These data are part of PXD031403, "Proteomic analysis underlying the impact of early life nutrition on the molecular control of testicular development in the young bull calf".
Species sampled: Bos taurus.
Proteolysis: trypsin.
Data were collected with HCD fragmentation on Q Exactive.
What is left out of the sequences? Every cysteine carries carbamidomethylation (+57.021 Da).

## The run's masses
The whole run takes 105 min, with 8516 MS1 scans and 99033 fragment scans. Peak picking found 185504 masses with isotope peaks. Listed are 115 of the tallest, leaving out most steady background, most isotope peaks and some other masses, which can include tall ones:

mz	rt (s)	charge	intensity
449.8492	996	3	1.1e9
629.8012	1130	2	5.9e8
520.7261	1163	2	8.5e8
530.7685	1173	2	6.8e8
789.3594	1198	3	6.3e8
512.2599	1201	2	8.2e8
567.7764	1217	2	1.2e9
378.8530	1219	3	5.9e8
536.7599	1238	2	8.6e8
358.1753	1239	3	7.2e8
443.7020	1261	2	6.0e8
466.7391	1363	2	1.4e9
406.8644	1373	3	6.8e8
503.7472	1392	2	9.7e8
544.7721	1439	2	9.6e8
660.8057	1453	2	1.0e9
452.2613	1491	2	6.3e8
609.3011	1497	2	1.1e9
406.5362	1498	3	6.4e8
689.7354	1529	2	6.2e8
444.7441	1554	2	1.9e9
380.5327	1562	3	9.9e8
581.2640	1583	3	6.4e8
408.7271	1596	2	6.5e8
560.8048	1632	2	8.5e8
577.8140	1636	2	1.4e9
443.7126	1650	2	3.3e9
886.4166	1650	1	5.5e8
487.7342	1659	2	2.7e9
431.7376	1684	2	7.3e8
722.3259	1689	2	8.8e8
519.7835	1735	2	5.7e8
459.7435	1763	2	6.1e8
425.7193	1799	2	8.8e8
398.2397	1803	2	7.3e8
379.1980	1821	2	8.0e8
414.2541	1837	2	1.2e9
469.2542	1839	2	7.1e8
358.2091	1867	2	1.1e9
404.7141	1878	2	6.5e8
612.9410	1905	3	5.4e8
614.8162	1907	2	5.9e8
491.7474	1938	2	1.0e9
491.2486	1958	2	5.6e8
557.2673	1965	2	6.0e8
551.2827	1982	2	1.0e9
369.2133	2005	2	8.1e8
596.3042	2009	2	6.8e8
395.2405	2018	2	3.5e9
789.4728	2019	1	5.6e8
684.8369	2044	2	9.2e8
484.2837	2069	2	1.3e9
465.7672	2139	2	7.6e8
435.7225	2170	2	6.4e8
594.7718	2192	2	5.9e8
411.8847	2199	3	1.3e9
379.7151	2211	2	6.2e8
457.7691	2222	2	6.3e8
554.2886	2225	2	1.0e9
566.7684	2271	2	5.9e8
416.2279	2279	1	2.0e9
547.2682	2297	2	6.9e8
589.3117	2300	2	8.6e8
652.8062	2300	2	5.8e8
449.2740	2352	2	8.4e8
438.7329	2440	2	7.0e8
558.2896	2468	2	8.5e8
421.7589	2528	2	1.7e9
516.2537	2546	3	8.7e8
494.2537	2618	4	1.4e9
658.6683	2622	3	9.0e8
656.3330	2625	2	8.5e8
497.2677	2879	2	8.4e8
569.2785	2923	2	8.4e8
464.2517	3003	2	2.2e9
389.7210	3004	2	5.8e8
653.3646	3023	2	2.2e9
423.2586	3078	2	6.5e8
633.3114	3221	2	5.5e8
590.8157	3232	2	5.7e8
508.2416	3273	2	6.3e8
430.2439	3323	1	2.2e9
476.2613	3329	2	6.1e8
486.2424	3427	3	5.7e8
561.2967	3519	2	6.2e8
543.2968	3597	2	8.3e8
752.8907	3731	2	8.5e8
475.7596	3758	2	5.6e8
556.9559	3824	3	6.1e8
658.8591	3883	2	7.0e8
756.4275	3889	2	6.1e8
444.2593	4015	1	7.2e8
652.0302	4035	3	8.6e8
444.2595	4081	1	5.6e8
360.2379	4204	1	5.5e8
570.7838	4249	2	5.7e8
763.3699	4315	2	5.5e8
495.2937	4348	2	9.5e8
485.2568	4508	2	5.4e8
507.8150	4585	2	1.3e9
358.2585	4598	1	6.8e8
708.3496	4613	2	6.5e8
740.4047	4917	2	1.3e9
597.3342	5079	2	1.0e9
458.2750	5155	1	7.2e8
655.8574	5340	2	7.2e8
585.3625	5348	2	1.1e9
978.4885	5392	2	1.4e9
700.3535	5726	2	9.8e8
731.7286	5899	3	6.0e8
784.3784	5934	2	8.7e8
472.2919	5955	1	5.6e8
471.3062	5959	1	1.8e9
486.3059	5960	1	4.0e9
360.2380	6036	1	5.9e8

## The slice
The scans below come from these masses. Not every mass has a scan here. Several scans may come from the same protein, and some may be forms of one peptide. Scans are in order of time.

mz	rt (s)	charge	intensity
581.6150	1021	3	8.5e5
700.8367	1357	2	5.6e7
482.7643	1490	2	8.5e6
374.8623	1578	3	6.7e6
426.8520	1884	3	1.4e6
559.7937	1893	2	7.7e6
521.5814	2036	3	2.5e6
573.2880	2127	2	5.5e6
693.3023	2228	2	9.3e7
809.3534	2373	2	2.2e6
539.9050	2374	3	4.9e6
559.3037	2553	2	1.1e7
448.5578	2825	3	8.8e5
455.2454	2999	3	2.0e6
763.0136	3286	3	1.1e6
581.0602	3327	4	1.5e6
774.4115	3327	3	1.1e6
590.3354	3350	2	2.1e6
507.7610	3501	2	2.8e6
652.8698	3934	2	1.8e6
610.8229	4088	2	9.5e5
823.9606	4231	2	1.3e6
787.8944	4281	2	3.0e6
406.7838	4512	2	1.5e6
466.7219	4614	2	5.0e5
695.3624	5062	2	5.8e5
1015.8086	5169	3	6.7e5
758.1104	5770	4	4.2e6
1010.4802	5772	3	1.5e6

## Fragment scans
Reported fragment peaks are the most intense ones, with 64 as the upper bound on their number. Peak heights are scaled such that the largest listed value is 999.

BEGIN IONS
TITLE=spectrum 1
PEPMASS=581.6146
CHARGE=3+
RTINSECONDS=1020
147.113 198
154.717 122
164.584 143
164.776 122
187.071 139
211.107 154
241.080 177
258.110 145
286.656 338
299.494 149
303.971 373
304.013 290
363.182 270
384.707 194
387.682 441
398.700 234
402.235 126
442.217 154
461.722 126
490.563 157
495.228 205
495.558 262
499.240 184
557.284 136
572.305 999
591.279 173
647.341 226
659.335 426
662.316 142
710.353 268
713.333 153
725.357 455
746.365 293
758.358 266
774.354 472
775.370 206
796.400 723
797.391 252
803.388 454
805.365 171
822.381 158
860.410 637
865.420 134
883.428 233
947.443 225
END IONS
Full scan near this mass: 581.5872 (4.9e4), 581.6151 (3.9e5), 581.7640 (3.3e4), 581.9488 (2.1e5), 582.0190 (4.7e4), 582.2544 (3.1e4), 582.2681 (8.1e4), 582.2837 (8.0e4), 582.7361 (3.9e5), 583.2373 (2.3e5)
First choice: VQRPEDASGGSSPSGPSK [firm, 99%]
Annotated peaks: 147.113: y1 | 187.071: internal DA | 211.107: b2-NH3 | 286.656: y6++ | 363.182: b6++ | 398.700: b7++ | 442.217: b8++ | 461.722: b9-H2O++ | 499.240: b10++ | 572.305: y6 | 659.335: y7 | 725.357: b6 | 746.365: y8 | 758.358: y16++ | 796.400: b7 | 803.388: y9 | 822.381: y17++ | 860.410: y10 | 865.420: b8-H2O | 883.428: b8 | 947.443: y11

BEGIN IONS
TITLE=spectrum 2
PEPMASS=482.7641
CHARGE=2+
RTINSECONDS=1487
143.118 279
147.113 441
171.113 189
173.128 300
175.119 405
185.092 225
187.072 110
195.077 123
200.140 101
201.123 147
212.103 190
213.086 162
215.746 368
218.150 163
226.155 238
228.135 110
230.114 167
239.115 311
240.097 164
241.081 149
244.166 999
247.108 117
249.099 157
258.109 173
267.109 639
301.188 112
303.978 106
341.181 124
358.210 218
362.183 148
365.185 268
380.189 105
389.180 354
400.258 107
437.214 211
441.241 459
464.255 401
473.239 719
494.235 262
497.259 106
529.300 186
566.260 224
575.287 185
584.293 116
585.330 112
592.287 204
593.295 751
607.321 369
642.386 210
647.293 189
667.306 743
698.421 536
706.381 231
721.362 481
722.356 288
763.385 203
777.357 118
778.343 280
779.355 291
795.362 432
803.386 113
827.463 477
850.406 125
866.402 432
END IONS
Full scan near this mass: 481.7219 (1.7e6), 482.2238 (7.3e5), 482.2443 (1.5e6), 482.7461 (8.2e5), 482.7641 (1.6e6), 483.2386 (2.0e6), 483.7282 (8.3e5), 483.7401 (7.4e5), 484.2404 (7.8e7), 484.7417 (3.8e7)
First choice: HELNINPK [firm, 99%]
Annotated peaks: 147.113: y1 | 226.155: y2-H2O | 239.115: a2 | 244.166: y2 | 249.099: b2-H2O | 267.109: b2 | 341.181: y3-NH3 | 358.210: y3 | 362.183: b3-H2O | 380.189: b3 | 494.235: b4 | 585.330: y5 | 607.321: b5 | 698.421: y6 | 721.362: b6 | 827.463: y7
Likely interfering peptide: VAQTEFDR (2+, m/z 483.24): 171.113: b2 | 175.119: y1 | 437.214: y3 | 566.260: y4 | 667.306: y5 | 795.362: y6 | 866.402: y7

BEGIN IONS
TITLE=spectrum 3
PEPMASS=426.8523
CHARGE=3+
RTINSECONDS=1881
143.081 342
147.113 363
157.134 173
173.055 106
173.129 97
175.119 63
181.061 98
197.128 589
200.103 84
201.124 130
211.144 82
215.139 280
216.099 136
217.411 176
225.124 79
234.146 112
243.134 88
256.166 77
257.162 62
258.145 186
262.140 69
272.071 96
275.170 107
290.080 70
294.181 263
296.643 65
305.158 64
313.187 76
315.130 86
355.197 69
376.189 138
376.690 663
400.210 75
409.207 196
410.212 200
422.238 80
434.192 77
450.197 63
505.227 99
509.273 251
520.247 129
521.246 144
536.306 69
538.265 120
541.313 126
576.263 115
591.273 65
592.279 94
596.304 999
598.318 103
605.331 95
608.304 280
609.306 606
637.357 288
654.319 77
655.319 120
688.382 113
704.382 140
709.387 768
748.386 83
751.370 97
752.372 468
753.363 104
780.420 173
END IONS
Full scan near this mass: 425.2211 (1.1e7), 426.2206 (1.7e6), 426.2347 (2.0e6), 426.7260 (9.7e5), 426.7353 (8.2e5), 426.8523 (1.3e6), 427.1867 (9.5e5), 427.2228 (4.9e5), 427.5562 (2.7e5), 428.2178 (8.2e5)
First choice: GDECEFLGHSK [good, 90%]
Annotated peaks: 147.113: y1 | 173.055: b2 | 234.146: y2 | 400.210: y7-H2O++ | 409.207: y7++ | 410.212: y4-H2O | 541.313: y5 | 688.382: y6
Likely interfering peptide: AALSSFQK (2+, m/z 426.23): 143.081: b2 | 256.166: b3 | 275.170: y2 | 422.238: y3 | 509.273: y4 | 596.304: y5 | 709.387: y6 | 780.420: y7

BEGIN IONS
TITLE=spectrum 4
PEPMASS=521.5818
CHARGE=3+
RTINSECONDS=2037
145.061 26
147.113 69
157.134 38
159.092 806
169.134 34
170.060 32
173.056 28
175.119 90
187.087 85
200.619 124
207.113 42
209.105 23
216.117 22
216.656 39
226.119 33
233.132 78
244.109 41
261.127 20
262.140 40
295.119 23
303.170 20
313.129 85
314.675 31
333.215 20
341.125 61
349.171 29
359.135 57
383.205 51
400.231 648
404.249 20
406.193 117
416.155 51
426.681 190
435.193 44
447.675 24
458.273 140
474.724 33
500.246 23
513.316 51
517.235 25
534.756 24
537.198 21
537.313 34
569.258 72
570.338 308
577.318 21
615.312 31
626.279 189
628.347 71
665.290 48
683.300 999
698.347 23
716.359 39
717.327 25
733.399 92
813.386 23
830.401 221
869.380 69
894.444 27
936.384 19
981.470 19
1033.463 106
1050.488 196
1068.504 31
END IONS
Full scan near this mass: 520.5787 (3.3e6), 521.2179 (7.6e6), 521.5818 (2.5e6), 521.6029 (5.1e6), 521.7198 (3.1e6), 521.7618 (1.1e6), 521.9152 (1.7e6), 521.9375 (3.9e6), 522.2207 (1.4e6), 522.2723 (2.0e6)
First choice: M(ox)ISFSSGGENPHGVK [good, 90%]
Annotated peaks: 147.113: y1 | 233.132: a2 | 261.127: b2 | 500.246: parent-CH4SO+++ | 534.756: y11++ | 537.313: y5 | 894.444: y9 | 981.470: y10 | 1050.488: y11-H2O | 1068.504: y11
Likely interfering peptide: DGWGGYGSDK (2+, m/z 521.22): 173.056: b2 | 262.140: y2 | 349.171: y3 | 359.135: b3 | 406.193: y4 | 416.155: b4 | 569.258: y5 | 626.279: y6 | 683.300: y7 | 869.380: y8

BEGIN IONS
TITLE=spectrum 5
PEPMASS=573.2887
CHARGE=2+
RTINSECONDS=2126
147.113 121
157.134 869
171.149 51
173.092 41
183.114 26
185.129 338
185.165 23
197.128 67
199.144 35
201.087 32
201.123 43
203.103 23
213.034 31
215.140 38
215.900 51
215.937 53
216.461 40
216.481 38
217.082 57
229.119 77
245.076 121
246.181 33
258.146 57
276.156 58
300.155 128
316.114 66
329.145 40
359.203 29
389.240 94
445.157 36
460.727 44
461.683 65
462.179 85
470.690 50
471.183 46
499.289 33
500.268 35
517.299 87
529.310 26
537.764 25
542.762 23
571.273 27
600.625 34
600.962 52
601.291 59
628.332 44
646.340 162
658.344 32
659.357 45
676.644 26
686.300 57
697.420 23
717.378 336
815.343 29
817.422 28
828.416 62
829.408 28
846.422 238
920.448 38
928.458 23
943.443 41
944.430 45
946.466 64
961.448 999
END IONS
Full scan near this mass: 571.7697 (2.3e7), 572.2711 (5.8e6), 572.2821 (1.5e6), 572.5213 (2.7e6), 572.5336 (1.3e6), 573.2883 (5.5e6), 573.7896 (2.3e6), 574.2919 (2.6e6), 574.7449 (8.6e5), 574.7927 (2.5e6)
First choice: ALDEAEQLEK [firm, 99%]
Annotated peaks: 147.113: y1 | 157.134: a2 | 173.092: internal EA-CO | 185.129: b2 | 201.087: internal EA | 201.123: internal LD-CO | 217.082: internal DE-CO | 229.119: internal LD | 245.076: internal DE | 258.146: y2-H2O | 276.156: y2 | 300.155: b3 | 316.114: internal DEA | 329.145: internal AEQ | 389.240: y3 | 445.157: internal DEAE | 499.289: y4-H2O | 500.268: y4-NH3 | 517.299: y4 | 628.332: y5-H2O | 646.340: y5 | 717.378: y6 | 828.416: y7-H2O | 846.422: y7 | 943.443: y8-H2O | 944.430: y8-NH3 | 961.448: y8

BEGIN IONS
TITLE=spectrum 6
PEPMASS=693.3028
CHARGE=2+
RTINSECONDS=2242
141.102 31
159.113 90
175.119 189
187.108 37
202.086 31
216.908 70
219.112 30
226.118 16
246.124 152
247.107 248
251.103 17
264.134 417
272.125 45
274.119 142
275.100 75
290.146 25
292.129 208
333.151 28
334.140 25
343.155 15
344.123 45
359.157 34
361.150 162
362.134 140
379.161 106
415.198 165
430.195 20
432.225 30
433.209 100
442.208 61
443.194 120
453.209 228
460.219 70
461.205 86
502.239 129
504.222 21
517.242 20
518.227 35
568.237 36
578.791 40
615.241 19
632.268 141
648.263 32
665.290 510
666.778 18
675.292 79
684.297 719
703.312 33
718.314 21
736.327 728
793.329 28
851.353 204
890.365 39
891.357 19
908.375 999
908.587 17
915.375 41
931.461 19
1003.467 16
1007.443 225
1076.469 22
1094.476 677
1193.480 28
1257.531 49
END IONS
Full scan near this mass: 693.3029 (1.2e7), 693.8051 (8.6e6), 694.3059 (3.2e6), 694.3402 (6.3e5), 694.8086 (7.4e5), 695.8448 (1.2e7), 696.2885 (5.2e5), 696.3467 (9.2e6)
First choice: QYSVGDAPDYDR [firm, 99%]
Annotated peaks: 159.113: internal SV-CO | 175.119: y1 | 187.108: internal SV | 251.103: internal YS | 264.134: a2 | 272.125: internal VGD | 274.119: b2-H2O | 275.100: b2-NH3 | 290.146: y2 | 292.129: b2 | 359.157: internal SVGD | 361.150: b3-H2O | 362.134: b3-NH3 | 379.161: b3 | 453.209: y3 | 460.219: b4-H2O | 461.205: b4-NH3 | 504.222: y9++ | 517.242: b5-H2O | 518.227: b5-NH3 | 568.237: y4 | 632.268: b6-H2O | 648.263: y5-NH3 | 665.290: y5 | 684.297: parent-H2O++ | 703.312: b7-H2O | 718.314: y6-H2O | 736.327: y6 | 851.353: y7 | 890.365: y8-H2O | 908.375: y8 | 1007.443: y9 | 1076.469: y10-H2O | 1094.476: y10 | 1193.480: b11-H2O | 1257.531: y11

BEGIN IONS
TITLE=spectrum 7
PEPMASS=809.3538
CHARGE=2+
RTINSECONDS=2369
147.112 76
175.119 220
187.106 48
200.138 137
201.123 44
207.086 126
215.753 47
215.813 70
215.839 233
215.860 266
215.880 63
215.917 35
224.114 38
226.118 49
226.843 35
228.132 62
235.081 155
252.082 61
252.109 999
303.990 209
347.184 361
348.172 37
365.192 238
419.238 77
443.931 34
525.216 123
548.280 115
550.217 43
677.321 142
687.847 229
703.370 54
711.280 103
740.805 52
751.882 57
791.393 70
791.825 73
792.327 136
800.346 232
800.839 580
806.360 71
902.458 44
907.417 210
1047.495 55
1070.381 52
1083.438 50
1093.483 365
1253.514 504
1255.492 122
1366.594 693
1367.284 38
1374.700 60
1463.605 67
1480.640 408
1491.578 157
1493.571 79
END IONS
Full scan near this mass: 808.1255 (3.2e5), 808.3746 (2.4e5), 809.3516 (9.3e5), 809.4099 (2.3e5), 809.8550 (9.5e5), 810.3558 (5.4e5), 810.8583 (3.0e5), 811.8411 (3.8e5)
First choice: HNLCGETEEEMIR [firm, 99%]
Annotated peaks: 175.119: y1 | 200.138: internal NL-CO | 224.114: a2 | 228.132: internal NL | 235.081: b2-NH3 | 252.109: b2 | 347.184: b3-H2O | 348.172: b3-NH3 | 365.192: b3 | 419.238: y3 | 525.216: b4 | 548.280: y4 | 677.321: y5 | 711.280: b6 | 800.346: parent-H2O++ | 800.839: parent-NH3++ | 806.360: y6 | 907.417: y7 | 1093.483: y9 | 1253.514: y10 | 1366.594: y11 | 1463.605: y12-NH3 | 1480.640: y12

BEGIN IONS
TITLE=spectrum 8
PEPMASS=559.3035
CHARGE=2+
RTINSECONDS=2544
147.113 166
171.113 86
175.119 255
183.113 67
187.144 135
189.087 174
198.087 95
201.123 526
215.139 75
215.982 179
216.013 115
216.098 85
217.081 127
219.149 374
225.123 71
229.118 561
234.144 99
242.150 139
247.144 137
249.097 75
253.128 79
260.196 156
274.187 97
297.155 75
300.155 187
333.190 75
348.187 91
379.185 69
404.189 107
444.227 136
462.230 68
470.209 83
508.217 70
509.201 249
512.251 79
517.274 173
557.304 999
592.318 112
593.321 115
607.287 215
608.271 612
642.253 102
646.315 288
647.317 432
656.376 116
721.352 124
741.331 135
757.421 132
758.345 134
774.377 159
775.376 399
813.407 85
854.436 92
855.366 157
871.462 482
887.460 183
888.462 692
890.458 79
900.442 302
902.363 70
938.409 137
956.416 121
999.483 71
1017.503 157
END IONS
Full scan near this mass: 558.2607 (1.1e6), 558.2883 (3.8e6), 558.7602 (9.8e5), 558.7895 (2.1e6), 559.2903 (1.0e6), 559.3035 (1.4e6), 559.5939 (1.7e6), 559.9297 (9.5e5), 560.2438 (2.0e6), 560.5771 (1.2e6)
First choice: FVNTVPGEVR [firm, 99%]
Annotated peaks: 175.119: y1 | 219.149: a2 | 247.144: b2 | 274.187: y2 | 333.190: a3 | 444.227: b4-H2O | 462.230: b4 | 557.304: y5 | 656.376: y6 | 757.421: y7 | 854.436: y8-NH3 | 871.462: y8
Likely interfering peptide: VELQELNDR (2+, m/z 558.29): 229.118: b2 | 404.189: y3 | 517.274: y4 | 646.315: y5 | 774.377: y6 | 887.460: y7

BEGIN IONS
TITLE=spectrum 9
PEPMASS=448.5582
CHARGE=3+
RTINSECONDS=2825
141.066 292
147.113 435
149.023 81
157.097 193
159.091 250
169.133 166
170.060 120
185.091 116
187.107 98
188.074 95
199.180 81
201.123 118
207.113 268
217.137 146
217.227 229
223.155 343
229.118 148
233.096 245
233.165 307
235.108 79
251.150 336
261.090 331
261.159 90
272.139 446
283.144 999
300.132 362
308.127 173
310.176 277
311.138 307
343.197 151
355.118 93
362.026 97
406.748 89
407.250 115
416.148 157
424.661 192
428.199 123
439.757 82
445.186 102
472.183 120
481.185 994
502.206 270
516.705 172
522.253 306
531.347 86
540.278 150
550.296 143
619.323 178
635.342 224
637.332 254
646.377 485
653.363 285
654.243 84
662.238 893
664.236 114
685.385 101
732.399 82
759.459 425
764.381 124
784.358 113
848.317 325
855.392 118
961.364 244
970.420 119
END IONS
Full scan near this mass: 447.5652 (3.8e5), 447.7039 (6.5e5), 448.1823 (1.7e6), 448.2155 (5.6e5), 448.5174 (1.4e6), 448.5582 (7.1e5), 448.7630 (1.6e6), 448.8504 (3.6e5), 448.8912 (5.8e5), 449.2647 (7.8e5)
First choice: FLLDAGADQEHK [good, 90%]
Annotated peaks: 147.113: y1 | 207.113: y3++ | 233.165: a2 | 261.159: b2 | 428.199: y8++ | 784.358: y7 | 855.392: y8 | 970.420: y9
Likely interfering peptide: HLDLASLK (2+, m/z 448.76): 251.150: b2 | 531.347: y5 | 550.296: b5 | 637.332: b6 | 646.377: y6 | 759.459: y7

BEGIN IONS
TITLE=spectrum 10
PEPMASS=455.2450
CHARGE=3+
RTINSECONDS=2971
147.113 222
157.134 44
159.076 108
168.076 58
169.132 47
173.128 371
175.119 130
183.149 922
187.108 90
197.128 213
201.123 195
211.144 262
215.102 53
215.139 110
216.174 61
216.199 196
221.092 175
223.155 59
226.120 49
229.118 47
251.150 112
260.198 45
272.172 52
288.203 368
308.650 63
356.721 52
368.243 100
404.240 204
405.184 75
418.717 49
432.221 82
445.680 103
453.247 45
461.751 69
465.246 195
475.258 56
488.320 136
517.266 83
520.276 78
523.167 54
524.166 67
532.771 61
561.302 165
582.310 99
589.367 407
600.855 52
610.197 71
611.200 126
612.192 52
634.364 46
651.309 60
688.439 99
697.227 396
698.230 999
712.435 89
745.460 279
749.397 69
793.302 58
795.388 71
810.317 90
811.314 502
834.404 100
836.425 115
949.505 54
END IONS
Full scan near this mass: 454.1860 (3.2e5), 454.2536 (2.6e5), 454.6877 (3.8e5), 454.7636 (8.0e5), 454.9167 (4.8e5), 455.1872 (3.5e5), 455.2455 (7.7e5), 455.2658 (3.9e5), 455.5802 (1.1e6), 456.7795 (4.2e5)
First choice: TVVDLSDAYKPR [good, 90%]
Annotated peaks: 173.128: a2 | 175.119: y1 | 201.123: b2 | 272.172: y2 | 418.717: y7++ | 475.258: y8++ | 532.771: y9++ | 582.310: y10++ | 634.364: y5 | 749.397: y6 | 836.425: y7 | 949.505: y8
Likely interfering peptide: YGVTTIVR (2+, m/z 454.76): 221.092: b2 | 488.320: y4 | 589.367: y5 | 688.439: y6 | 745.460: y7

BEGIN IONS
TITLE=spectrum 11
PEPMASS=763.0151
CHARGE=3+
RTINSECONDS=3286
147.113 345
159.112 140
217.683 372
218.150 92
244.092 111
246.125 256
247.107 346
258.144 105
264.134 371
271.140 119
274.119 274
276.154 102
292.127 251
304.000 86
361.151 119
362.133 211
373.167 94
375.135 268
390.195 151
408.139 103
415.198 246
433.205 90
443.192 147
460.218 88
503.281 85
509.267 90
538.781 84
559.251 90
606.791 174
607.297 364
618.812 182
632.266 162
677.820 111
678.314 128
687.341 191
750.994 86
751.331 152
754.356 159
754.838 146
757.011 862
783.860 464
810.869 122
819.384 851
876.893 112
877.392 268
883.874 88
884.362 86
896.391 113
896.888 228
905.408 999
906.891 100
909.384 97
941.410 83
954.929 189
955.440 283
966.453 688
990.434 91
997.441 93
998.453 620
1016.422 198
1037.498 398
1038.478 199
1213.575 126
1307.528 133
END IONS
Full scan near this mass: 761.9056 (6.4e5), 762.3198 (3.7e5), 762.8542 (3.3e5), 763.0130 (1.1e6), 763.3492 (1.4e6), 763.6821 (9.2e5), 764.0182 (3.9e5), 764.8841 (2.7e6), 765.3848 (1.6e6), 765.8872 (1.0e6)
First choice: QYSVGDAPDYDRSQW(ox)LNEK [fair, 70%]
Annotated peaks: 147.113: y1 | 244.092: internal NE | 258.144: y2-H2O | 264.134: a2 | 274.119: b2-H2O | 276.154: y2 | 292.127: b2 | 361.151: b3-H2O | 362.133: b3-NH3 | 373.167: y3-NH3 | 390.195: y3 | 460.218: b4-H2O | 503.281: y4 | 538.781: y8++ | 559.251: internal W(ox)LNE | 632.266: b6-H2O | 677.820: y10++ | 687.341: y5-H2O | 757.011: parent-H2O+++ | 783.860: y12++ | 810.869: y13-NH3++ | 819.384: y13++ | 876.893: y14++ | 883.874: b15-H2O++ | 884.362: b15-NH3++ | 896.391: y15-H2O++ | 896.888: y15-NH3++ | 905.408: y15++ | 954.929: y16++ | 997.441: b17-H2O++ | 998.453: y17++

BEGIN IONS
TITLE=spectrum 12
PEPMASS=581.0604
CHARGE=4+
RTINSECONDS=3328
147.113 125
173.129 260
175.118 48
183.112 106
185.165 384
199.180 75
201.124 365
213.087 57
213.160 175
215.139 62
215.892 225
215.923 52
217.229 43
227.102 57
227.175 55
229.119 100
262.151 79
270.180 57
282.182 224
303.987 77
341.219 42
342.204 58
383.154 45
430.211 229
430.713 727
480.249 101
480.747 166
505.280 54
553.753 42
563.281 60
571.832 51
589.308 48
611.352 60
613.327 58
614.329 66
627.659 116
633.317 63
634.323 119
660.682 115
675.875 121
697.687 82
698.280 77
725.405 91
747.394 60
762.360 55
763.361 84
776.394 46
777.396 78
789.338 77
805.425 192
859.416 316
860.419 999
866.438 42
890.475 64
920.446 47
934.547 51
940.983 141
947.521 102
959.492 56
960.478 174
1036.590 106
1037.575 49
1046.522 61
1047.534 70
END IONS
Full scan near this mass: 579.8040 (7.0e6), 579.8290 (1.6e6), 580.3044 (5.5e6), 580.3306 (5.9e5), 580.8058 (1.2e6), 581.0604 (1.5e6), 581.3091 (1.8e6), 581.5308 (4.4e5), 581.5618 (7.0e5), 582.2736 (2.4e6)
First choice: IVEVN(deam)GVCVEGKPHGEVVSAIK [good, 95%]
Annotated peaks: 147.113: y1 | 185.165: a2 | 201.124: y4-NH3++ | 213.160: b2 | 342.204: b3 | 589.308: y17+++ | 611.352: y12++ | 613.327: b6 | 627.659: y18+++ | 634.323: b12-H2O++ | 660.682: y19+++ | 675.875: y13++ | 725.405: y14++ | 805.425: y15++ | 940.983: y18++ | 1036.590: y10 | 1046.522: y20-NH3++

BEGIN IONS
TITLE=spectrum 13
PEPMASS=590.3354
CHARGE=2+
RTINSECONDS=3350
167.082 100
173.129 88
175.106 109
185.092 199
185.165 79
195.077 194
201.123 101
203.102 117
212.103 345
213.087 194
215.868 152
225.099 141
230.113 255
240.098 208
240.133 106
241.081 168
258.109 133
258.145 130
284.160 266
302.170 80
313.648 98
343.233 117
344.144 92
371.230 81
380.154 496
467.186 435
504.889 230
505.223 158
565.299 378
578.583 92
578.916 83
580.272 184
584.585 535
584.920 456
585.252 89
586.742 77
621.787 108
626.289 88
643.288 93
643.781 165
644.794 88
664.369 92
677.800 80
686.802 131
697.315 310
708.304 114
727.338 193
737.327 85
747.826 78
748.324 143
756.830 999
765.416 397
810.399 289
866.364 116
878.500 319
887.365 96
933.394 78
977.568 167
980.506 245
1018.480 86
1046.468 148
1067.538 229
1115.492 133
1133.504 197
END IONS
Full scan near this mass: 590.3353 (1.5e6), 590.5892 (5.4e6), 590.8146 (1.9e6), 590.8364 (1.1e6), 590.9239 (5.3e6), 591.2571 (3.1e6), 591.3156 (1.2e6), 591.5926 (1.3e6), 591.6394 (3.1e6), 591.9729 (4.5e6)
First choice: TTVITVPTGYK [firm, 99%]
Annotated peaks: 175.106: a2 | 185.092: b2-H2O | 203.102: b2 | 284.160: b3-H2O | 302.170: b3 | 565.299: y5 | 664.369: y6 | 765.416: y7 | 878.500: y8 | 977.568: y9
Likely interfering peptide: ISGLIYEETR (2+, m/z 590.81): 201.123: b2 | 258.145: b3 | 371.230: b4 | 697.315: y5 | 810.399: y6 | 980.506: y8 | 1067.538: y9

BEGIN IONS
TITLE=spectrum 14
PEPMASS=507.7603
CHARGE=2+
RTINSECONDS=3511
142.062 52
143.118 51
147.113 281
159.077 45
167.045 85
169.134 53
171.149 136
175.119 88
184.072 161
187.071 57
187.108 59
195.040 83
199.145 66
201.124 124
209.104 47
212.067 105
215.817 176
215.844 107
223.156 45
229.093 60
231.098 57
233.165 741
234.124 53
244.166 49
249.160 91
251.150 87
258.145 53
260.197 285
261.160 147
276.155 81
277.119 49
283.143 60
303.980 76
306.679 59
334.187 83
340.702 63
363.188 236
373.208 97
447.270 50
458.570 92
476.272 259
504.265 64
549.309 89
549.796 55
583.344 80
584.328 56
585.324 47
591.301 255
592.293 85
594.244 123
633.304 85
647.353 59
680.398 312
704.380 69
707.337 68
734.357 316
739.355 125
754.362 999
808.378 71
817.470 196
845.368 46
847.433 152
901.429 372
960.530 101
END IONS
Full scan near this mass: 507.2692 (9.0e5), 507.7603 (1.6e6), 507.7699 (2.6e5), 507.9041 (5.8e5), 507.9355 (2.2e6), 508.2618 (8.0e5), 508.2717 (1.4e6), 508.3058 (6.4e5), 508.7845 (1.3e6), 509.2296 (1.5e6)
First choice: LFYDISEK [firm, 99%]
Annotated peaks: 147.113: y1 | 201.124: internal IS | 233.165: a2 | 258.145: y2-H2O | 261.160: b2 | 276.155: y2 | 363.188: y3 | 476.272: y4 | 591.301: y5 | 754.362: y6 | 901.429: y7
Likely interfering peptide: NNPVHLITEEDLK (3+, m/z 507.94): 229.093: b2 | 260.197: y2 | 504.265: y4 | 633.304: y5 | 734.357: y6 | 960.530: y8

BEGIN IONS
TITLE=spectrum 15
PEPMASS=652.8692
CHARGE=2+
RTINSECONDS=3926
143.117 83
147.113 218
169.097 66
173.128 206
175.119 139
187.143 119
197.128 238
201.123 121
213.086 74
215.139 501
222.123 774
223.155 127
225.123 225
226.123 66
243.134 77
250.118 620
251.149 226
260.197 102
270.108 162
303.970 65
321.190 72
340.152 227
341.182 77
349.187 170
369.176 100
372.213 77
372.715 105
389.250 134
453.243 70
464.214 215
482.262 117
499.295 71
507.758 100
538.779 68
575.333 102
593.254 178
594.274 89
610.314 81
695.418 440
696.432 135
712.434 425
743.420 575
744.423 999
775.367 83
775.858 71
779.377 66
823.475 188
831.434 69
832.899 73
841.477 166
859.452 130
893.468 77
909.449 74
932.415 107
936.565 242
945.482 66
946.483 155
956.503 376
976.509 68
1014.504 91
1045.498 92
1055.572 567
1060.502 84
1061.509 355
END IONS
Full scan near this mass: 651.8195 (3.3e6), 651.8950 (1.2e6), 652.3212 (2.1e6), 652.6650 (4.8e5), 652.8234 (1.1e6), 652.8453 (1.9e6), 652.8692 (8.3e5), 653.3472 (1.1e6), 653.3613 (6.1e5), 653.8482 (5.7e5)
First choice: DPGVLQPVPLGGR [firm, 99%]
Annotated peaks: 175.119: y1 | 213.086: b2 | 270.108: b3 | 341.182: a4 | 369.176: b4 | 482.262: b5 | 499.295: y5 | 610.314: b6 | 695.418: y7 | 823.475: y8 | 936.565: y9
Likely interfering peptide: HLVDEPQNLIK (2+, m/z 653.36): 147.113: y1 | 251.149: b2 | 260.197: y2 | 712.434: y6 | 841.477: y7 | 956.503: y8 | 1055.572: y9

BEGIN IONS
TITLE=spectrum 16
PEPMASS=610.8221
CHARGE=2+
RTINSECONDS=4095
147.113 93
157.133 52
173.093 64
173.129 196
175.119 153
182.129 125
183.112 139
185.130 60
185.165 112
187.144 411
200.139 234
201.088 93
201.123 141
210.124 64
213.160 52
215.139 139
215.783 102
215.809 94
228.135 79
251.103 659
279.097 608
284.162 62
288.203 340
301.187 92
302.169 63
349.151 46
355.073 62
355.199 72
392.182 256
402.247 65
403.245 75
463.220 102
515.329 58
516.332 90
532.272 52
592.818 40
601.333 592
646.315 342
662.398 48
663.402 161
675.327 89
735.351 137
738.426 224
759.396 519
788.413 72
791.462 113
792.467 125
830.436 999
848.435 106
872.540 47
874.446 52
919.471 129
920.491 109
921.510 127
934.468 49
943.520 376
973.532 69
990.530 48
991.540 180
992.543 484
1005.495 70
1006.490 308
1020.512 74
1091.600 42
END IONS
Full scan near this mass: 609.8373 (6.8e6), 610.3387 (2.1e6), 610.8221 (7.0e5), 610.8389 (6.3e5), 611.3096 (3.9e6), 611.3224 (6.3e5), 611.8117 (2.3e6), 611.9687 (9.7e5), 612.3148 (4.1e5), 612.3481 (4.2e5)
First choice: SLTAITM(ox)WPGK [good, 90%]
Annotated peaks: 147.113: y1 | 173.129: a2 | 183.112: b2-H2O | 201.123: b2 | 284.162: b3-H2O | 301.187: y3 | 302.169: b3 | 355.199: b4-H2O | 735.351: y6 | 848.435: y7 | 919.471: y8 | 1020.512: y9
Likely interfering peptide: DYLALNEDLR (2+, m/z 611.31): 175.119: y1 | 279.097: b2 | 288.203: y2 | 392.182: b3 | 463.220: b4 | 532.272: y4 | 646.315: y5 | 759.396: y6 | 830.436: y7 | 943.520: y8

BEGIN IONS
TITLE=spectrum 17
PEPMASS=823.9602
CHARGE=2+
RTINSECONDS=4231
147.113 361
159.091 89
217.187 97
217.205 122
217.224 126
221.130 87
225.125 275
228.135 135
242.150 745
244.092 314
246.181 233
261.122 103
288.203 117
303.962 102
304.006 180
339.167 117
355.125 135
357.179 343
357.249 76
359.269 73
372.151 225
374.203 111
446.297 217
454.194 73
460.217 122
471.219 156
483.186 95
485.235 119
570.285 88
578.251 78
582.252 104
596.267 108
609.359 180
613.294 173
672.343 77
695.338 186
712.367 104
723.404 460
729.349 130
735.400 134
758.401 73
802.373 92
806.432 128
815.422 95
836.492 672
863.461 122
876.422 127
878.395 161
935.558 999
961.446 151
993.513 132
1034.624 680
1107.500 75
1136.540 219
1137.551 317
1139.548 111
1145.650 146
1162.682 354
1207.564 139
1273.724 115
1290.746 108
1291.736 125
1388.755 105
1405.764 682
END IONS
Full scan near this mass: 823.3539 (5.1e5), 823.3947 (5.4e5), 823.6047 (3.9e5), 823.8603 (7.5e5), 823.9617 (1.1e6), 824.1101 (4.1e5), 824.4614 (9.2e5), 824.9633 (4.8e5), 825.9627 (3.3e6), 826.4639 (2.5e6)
First choice: LQDQQVVINYSIVK [firm, 99%]
Annotated peaks: 147.113: y1 | 225.125: b2-NH3 | 228.135: internal QV | 242.150: b2 | 244.092: internal QD | 246.181: y2 | 339.167: b3-H2O | 357.179: b3 | 359.269: y3 | 372.151: internal QDQ | 446.297: y4 | 471.219: internal DQQV | 485.235: b4 | 596.267: b5-NH3 | 609.359: y5 | 613.294: b5 | 695.338: b6-NH3 | 712.367: b6 | 723.404: y6 | 836.492: y7 | 935.558: y8 | 1034.624: y9 | 1145.650: y10-NH3 | 1162.682: y10 | 1273.724: y11-NH3 | 1290.746: y11 | 1388.755: y12-NH3 | 1405.764: y12

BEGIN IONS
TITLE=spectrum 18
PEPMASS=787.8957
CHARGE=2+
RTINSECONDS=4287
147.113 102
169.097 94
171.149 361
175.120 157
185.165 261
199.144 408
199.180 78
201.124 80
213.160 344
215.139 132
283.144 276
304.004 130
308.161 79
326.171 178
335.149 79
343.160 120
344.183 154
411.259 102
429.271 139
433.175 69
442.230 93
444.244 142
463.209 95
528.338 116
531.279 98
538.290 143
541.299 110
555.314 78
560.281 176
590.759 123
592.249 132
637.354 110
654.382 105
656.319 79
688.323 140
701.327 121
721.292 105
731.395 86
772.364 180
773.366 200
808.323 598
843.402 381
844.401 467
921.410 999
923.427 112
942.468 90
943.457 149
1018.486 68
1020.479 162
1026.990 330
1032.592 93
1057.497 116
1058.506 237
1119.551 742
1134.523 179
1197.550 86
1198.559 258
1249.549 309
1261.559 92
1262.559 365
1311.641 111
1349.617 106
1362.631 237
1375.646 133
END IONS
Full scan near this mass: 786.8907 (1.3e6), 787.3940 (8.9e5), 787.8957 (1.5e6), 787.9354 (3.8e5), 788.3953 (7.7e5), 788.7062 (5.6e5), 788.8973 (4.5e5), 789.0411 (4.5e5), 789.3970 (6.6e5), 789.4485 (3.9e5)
First choice: VLLDNVLSEEQCR [firm, 99%]
Annotated peaks: 175.120: y1 | 185.165: a2 | 213.160: b2 | 335.149: y2 | 343.160: internal LDN | 442.230: internal LDNV | 463.209: y3 | 538.290: b5-NH3 | 555.314: b5 | 592.249: y4 | 637.354: b6-NH3 | 654.382: b6 | 721.292: y5 | 808.323: y6 | 921.410: y7 | 1020.479: y8 | 1134.523: y9 | 1249.549: y10 | 1362.631: y11
Likely interfering peptide: VVIGM(ox)DVAASEFYR (2+, m/z 786.89): 199.144: b2 | 701.327: y5 | 772.364: y6 | 843.402: y7 | 942.468: y8 | 1057.497: y9 | 1261.559: y11

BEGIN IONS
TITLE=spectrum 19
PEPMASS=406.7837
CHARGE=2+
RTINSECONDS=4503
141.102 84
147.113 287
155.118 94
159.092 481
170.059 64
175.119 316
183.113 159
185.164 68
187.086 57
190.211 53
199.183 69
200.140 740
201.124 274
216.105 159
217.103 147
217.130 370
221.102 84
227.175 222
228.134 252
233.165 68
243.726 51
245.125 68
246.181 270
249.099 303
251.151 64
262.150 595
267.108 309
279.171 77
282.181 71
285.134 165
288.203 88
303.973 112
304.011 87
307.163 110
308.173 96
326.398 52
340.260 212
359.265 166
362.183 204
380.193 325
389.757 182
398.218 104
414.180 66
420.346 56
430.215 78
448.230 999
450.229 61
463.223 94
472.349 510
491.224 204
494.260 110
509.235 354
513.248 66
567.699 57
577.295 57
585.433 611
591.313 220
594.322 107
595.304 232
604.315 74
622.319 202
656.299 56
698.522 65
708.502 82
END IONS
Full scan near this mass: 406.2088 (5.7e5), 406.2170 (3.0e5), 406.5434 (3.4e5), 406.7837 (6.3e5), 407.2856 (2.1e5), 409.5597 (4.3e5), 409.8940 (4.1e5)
First choice: NLILLVK [firm, 99%]
Annotated peaks: 147.113: y1 | 200.140: a2 | 228.134: b2 | 246.181: y2 | 340.260: internal LIL | 359.265: y3 | 472.349: y4 | 585.433: y5 | 698.522: y6
Likely interfering peptide: EHLELFWSR (3+, m/z 406.21): 175.119: y1 | 262.150: y2 | 267.108: b2 | 380.193: b3 | 448.230: y3 | 509.235: b4 | 622.319: b5

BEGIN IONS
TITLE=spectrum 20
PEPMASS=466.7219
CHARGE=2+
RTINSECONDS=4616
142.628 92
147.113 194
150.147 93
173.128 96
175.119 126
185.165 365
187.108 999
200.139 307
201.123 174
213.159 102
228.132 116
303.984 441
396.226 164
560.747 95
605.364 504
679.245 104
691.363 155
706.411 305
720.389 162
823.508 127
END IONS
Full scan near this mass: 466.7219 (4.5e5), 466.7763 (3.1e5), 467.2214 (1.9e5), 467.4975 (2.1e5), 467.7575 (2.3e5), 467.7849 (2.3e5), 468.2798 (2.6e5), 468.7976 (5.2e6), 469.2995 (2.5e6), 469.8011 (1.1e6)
First choice: unknown

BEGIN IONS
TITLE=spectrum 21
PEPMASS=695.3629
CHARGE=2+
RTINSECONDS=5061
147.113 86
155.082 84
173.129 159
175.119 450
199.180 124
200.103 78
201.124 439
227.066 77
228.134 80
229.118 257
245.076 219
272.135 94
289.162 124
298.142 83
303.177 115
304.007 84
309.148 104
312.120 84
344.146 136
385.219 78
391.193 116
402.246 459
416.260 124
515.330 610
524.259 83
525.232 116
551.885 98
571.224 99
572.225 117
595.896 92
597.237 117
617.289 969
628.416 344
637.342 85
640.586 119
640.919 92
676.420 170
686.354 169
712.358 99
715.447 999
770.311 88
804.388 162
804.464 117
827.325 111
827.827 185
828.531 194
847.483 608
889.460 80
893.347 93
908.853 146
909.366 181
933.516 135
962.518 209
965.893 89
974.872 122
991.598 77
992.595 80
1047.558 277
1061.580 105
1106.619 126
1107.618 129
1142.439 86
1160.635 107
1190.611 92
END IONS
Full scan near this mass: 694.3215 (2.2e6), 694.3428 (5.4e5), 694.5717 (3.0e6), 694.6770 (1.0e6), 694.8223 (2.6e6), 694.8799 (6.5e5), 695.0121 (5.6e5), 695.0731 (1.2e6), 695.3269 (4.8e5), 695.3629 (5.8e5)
First choice: QAEVDPILWYR [firm, 99%]
Annotated peaks: 175.119: y1 | 200.103: b2 | 312.120: b3-NH3 | 524.259: y3 | 525.232: b5-H2O | 637.342: y4 | 686.354: parent-H2O++ | 847.483: y6 | 962.518: y7 | 1061.580: y8 | 1190.611: y9
Likely interfering peptide: DIINEQFLLQR (2+, m/z 694.88): 229.118: b2 | 303.177: y2 | 416.260: y3 | 933.516: y7 | 1047.558: y8 | 1160.635: y9

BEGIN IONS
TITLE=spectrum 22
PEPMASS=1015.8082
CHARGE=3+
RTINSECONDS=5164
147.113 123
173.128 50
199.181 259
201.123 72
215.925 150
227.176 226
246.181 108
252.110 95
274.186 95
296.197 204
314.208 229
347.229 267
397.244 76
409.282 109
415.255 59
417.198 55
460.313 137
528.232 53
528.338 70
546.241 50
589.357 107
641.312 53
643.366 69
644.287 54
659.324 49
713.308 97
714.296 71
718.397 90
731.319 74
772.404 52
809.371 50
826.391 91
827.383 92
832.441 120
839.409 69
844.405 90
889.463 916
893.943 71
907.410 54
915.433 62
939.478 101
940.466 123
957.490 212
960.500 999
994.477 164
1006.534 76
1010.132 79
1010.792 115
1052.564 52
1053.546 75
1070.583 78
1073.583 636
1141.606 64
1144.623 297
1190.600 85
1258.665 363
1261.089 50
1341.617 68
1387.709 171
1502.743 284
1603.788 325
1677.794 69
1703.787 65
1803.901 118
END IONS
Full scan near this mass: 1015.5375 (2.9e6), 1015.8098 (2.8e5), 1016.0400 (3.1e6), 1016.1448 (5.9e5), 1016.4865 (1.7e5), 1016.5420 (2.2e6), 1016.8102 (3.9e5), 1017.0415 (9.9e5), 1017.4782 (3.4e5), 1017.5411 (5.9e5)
First choice: HNLCGETEEEMIRVDILENQVM(ox)DVR [tentative, 45%]; else HNLCGETEEEM(ox)IRVDILENQVMDVR [speculative, 15%]
Same sequence; the site is what is uncertain.
Annotated peaks for the leading candidate: 252.110: b2 | 274.186: y2 | 907.410: b15++ | 994.477: parent-CH4SO+++ | 1010.132: parent-NH3+++ | 1261.089: y21++
Likely interfering peptide: LISLTDENALAGNEELTVK (2+, m/z 1015.54): 147.113: y1 | 227.176: b2 | 246.181: y2 | 314.208: b3 | 347.229: y3 | 460.313: y4 | 528.338: b5 | 589.357: y5 | 643.366: b6 | 718.397: y6 | 772.404: b7 | 832.441: y7 | 889.463: y8 | 957.490: b9 | 960.500: y9 | 1073.583: y10 | 1141.606: b11 | 1144.623: y11 | 1258.665: y12 | 1387.709: y13 | 1502.743: y14 | 1603.788: y15 | 1803.901: y17

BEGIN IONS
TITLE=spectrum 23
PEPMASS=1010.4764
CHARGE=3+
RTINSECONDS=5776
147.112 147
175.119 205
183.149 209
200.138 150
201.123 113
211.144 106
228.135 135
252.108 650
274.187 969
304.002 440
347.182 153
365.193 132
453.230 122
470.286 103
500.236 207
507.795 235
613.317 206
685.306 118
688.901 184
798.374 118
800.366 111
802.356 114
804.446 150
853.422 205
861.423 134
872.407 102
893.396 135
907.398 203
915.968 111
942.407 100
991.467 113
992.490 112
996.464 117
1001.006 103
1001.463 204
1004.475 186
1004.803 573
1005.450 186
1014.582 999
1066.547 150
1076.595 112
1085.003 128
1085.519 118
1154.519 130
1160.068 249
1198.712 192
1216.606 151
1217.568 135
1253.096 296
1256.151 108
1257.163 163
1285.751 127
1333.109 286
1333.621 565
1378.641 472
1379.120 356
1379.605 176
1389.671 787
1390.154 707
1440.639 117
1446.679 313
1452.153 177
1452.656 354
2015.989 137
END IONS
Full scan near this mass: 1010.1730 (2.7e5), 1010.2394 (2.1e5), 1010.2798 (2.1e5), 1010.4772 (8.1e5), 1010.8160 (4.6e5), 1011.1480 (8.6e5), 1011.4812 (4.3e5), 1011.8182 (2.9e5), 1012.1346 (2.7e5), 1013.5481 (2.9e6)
Against scan 7, the neutral mass is about 1411.71 Da heavier. Shared peaks include scan 7's b2, b3 and y1.
First choice: HNLCGETEEEMIRVDILENQVMDVR [good, 90%]
Annotated peaks: 175.119: y1 | 252.108: b2 | 274.187: y2 | 347.182: b3-H2O | 365.193: b3 | 861.423: y7 | 907.398: b15++ | 915.968: y15++ | 1004.475: parent-H2O+++ | 1004.803: parent-NH3+++ | 1085.003: b18++ | 1160.068: y19++ | 1253.096: y21++ | 1333.109: y22++ | 1333.621: y22++ iso1 | 1378.641: b23++ | 1389.671: y23++ | 1446.679: y24++

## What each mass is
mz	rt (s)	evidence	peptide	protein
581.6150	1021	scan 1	VQRPEDASGGSSPSGPSK	EVL
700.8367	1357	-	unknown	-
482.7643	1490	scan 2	HELNINPK	P3H2
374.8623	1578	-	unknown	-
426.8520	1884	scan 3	GDECEFLGHSK	TUFM
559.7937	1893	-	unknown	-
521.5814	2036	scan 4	M(ox)ISFSSGGENPHGVK	P3H2
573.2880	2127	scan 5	ALDEAEQLEK	MRPL46
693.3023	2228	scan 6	QYSVGDAPDYDR	GSTM1
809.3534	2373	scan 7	HNLCGETEEEMIR	GSTM1
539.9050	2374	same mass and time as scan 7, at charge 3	HNLCGETEEEMIR	GSTM1
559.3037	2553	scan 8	FVNTVPGEVR	CRYM
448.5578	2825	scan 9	FLLDAGADQEHK	ANKHD1
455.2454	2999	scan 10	TVVDLSDAYKPR	CCDC93
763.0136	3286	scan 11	QYSVGDAPDYDRSQW(ox)LNEK (uncertain)	GSTM1, if the peptide is right
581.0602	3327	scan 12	IVEVN(deam)GVCVEGKPHGEVVSAIK	NHERF1
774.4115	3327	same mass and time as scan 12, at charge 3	IVEVN(deam)GVCVEGKPHGEVVSAIK	NHERF1
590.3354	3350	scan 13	TTVITVPTGYK	C1R
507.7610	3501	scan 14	LFYDISEK	P3H2
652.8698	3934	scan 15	DPGVLQPVPLGGR	ZNF609
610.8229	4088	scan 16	SLTAITM(ox)WPGK	SLC29A1
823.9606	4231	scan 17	LQDQQVVINYSIVK	EVL
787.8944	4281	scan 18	VLLDNVLSEEQCR	P3H2
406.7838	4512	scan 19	NLILLVK	MRPL46
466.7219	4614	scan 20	unknown	-
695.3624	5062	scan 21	QAEVDPILWYR	ZNF609
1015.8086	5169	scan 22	HNLCGETEEEMIRVDILENQVM(ox)DVR (only a guess)	GSTM1, if the peptide is right
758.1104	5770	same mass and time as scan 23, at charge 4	HNLCGETEEEMIRVDILENQVMDVR	GSTM1
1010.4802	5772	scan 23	HNLCGETEEEMIRVDILENQVMDVR	GSTM1

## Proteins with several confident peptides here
- Scans 1 and 17: 2 peptides of Ena/VASP-like protein (EVL, E1BHY1). These scans cover residues 60-73 and 241-258 of its 423 residues.
- Scans 2, 4, 14 and 18: 4 peptides of procollagen-proline 3-dioxygenase (P3H2, A6QLY3). These scans cover residues 463-475, 528-535, 639-653 and 696-703 of its 706 residues.
- Scans 5 and 19: 2 peptides of Large ribosomal subunit protein mL46 (MRPL46, Q3SZ22). These scans cover residues 89-98 and 154-160 of its 277 residues.
- Scans 6, 7 and 23: 3 peptides of Glutathione S-transferase Mu 1 (GSTM1, Q9N0V4). These scans cover residues 32-43 and 84-108 of its 218 residues. Scans 11 and 22 may belong here too.
- Scans 15 and 21: 2 peptides of Zinc finger protein 609 (ZNF609, E1B9Q8). These scans cover residues 182-194 and 1123-1133 of its 1411 residues.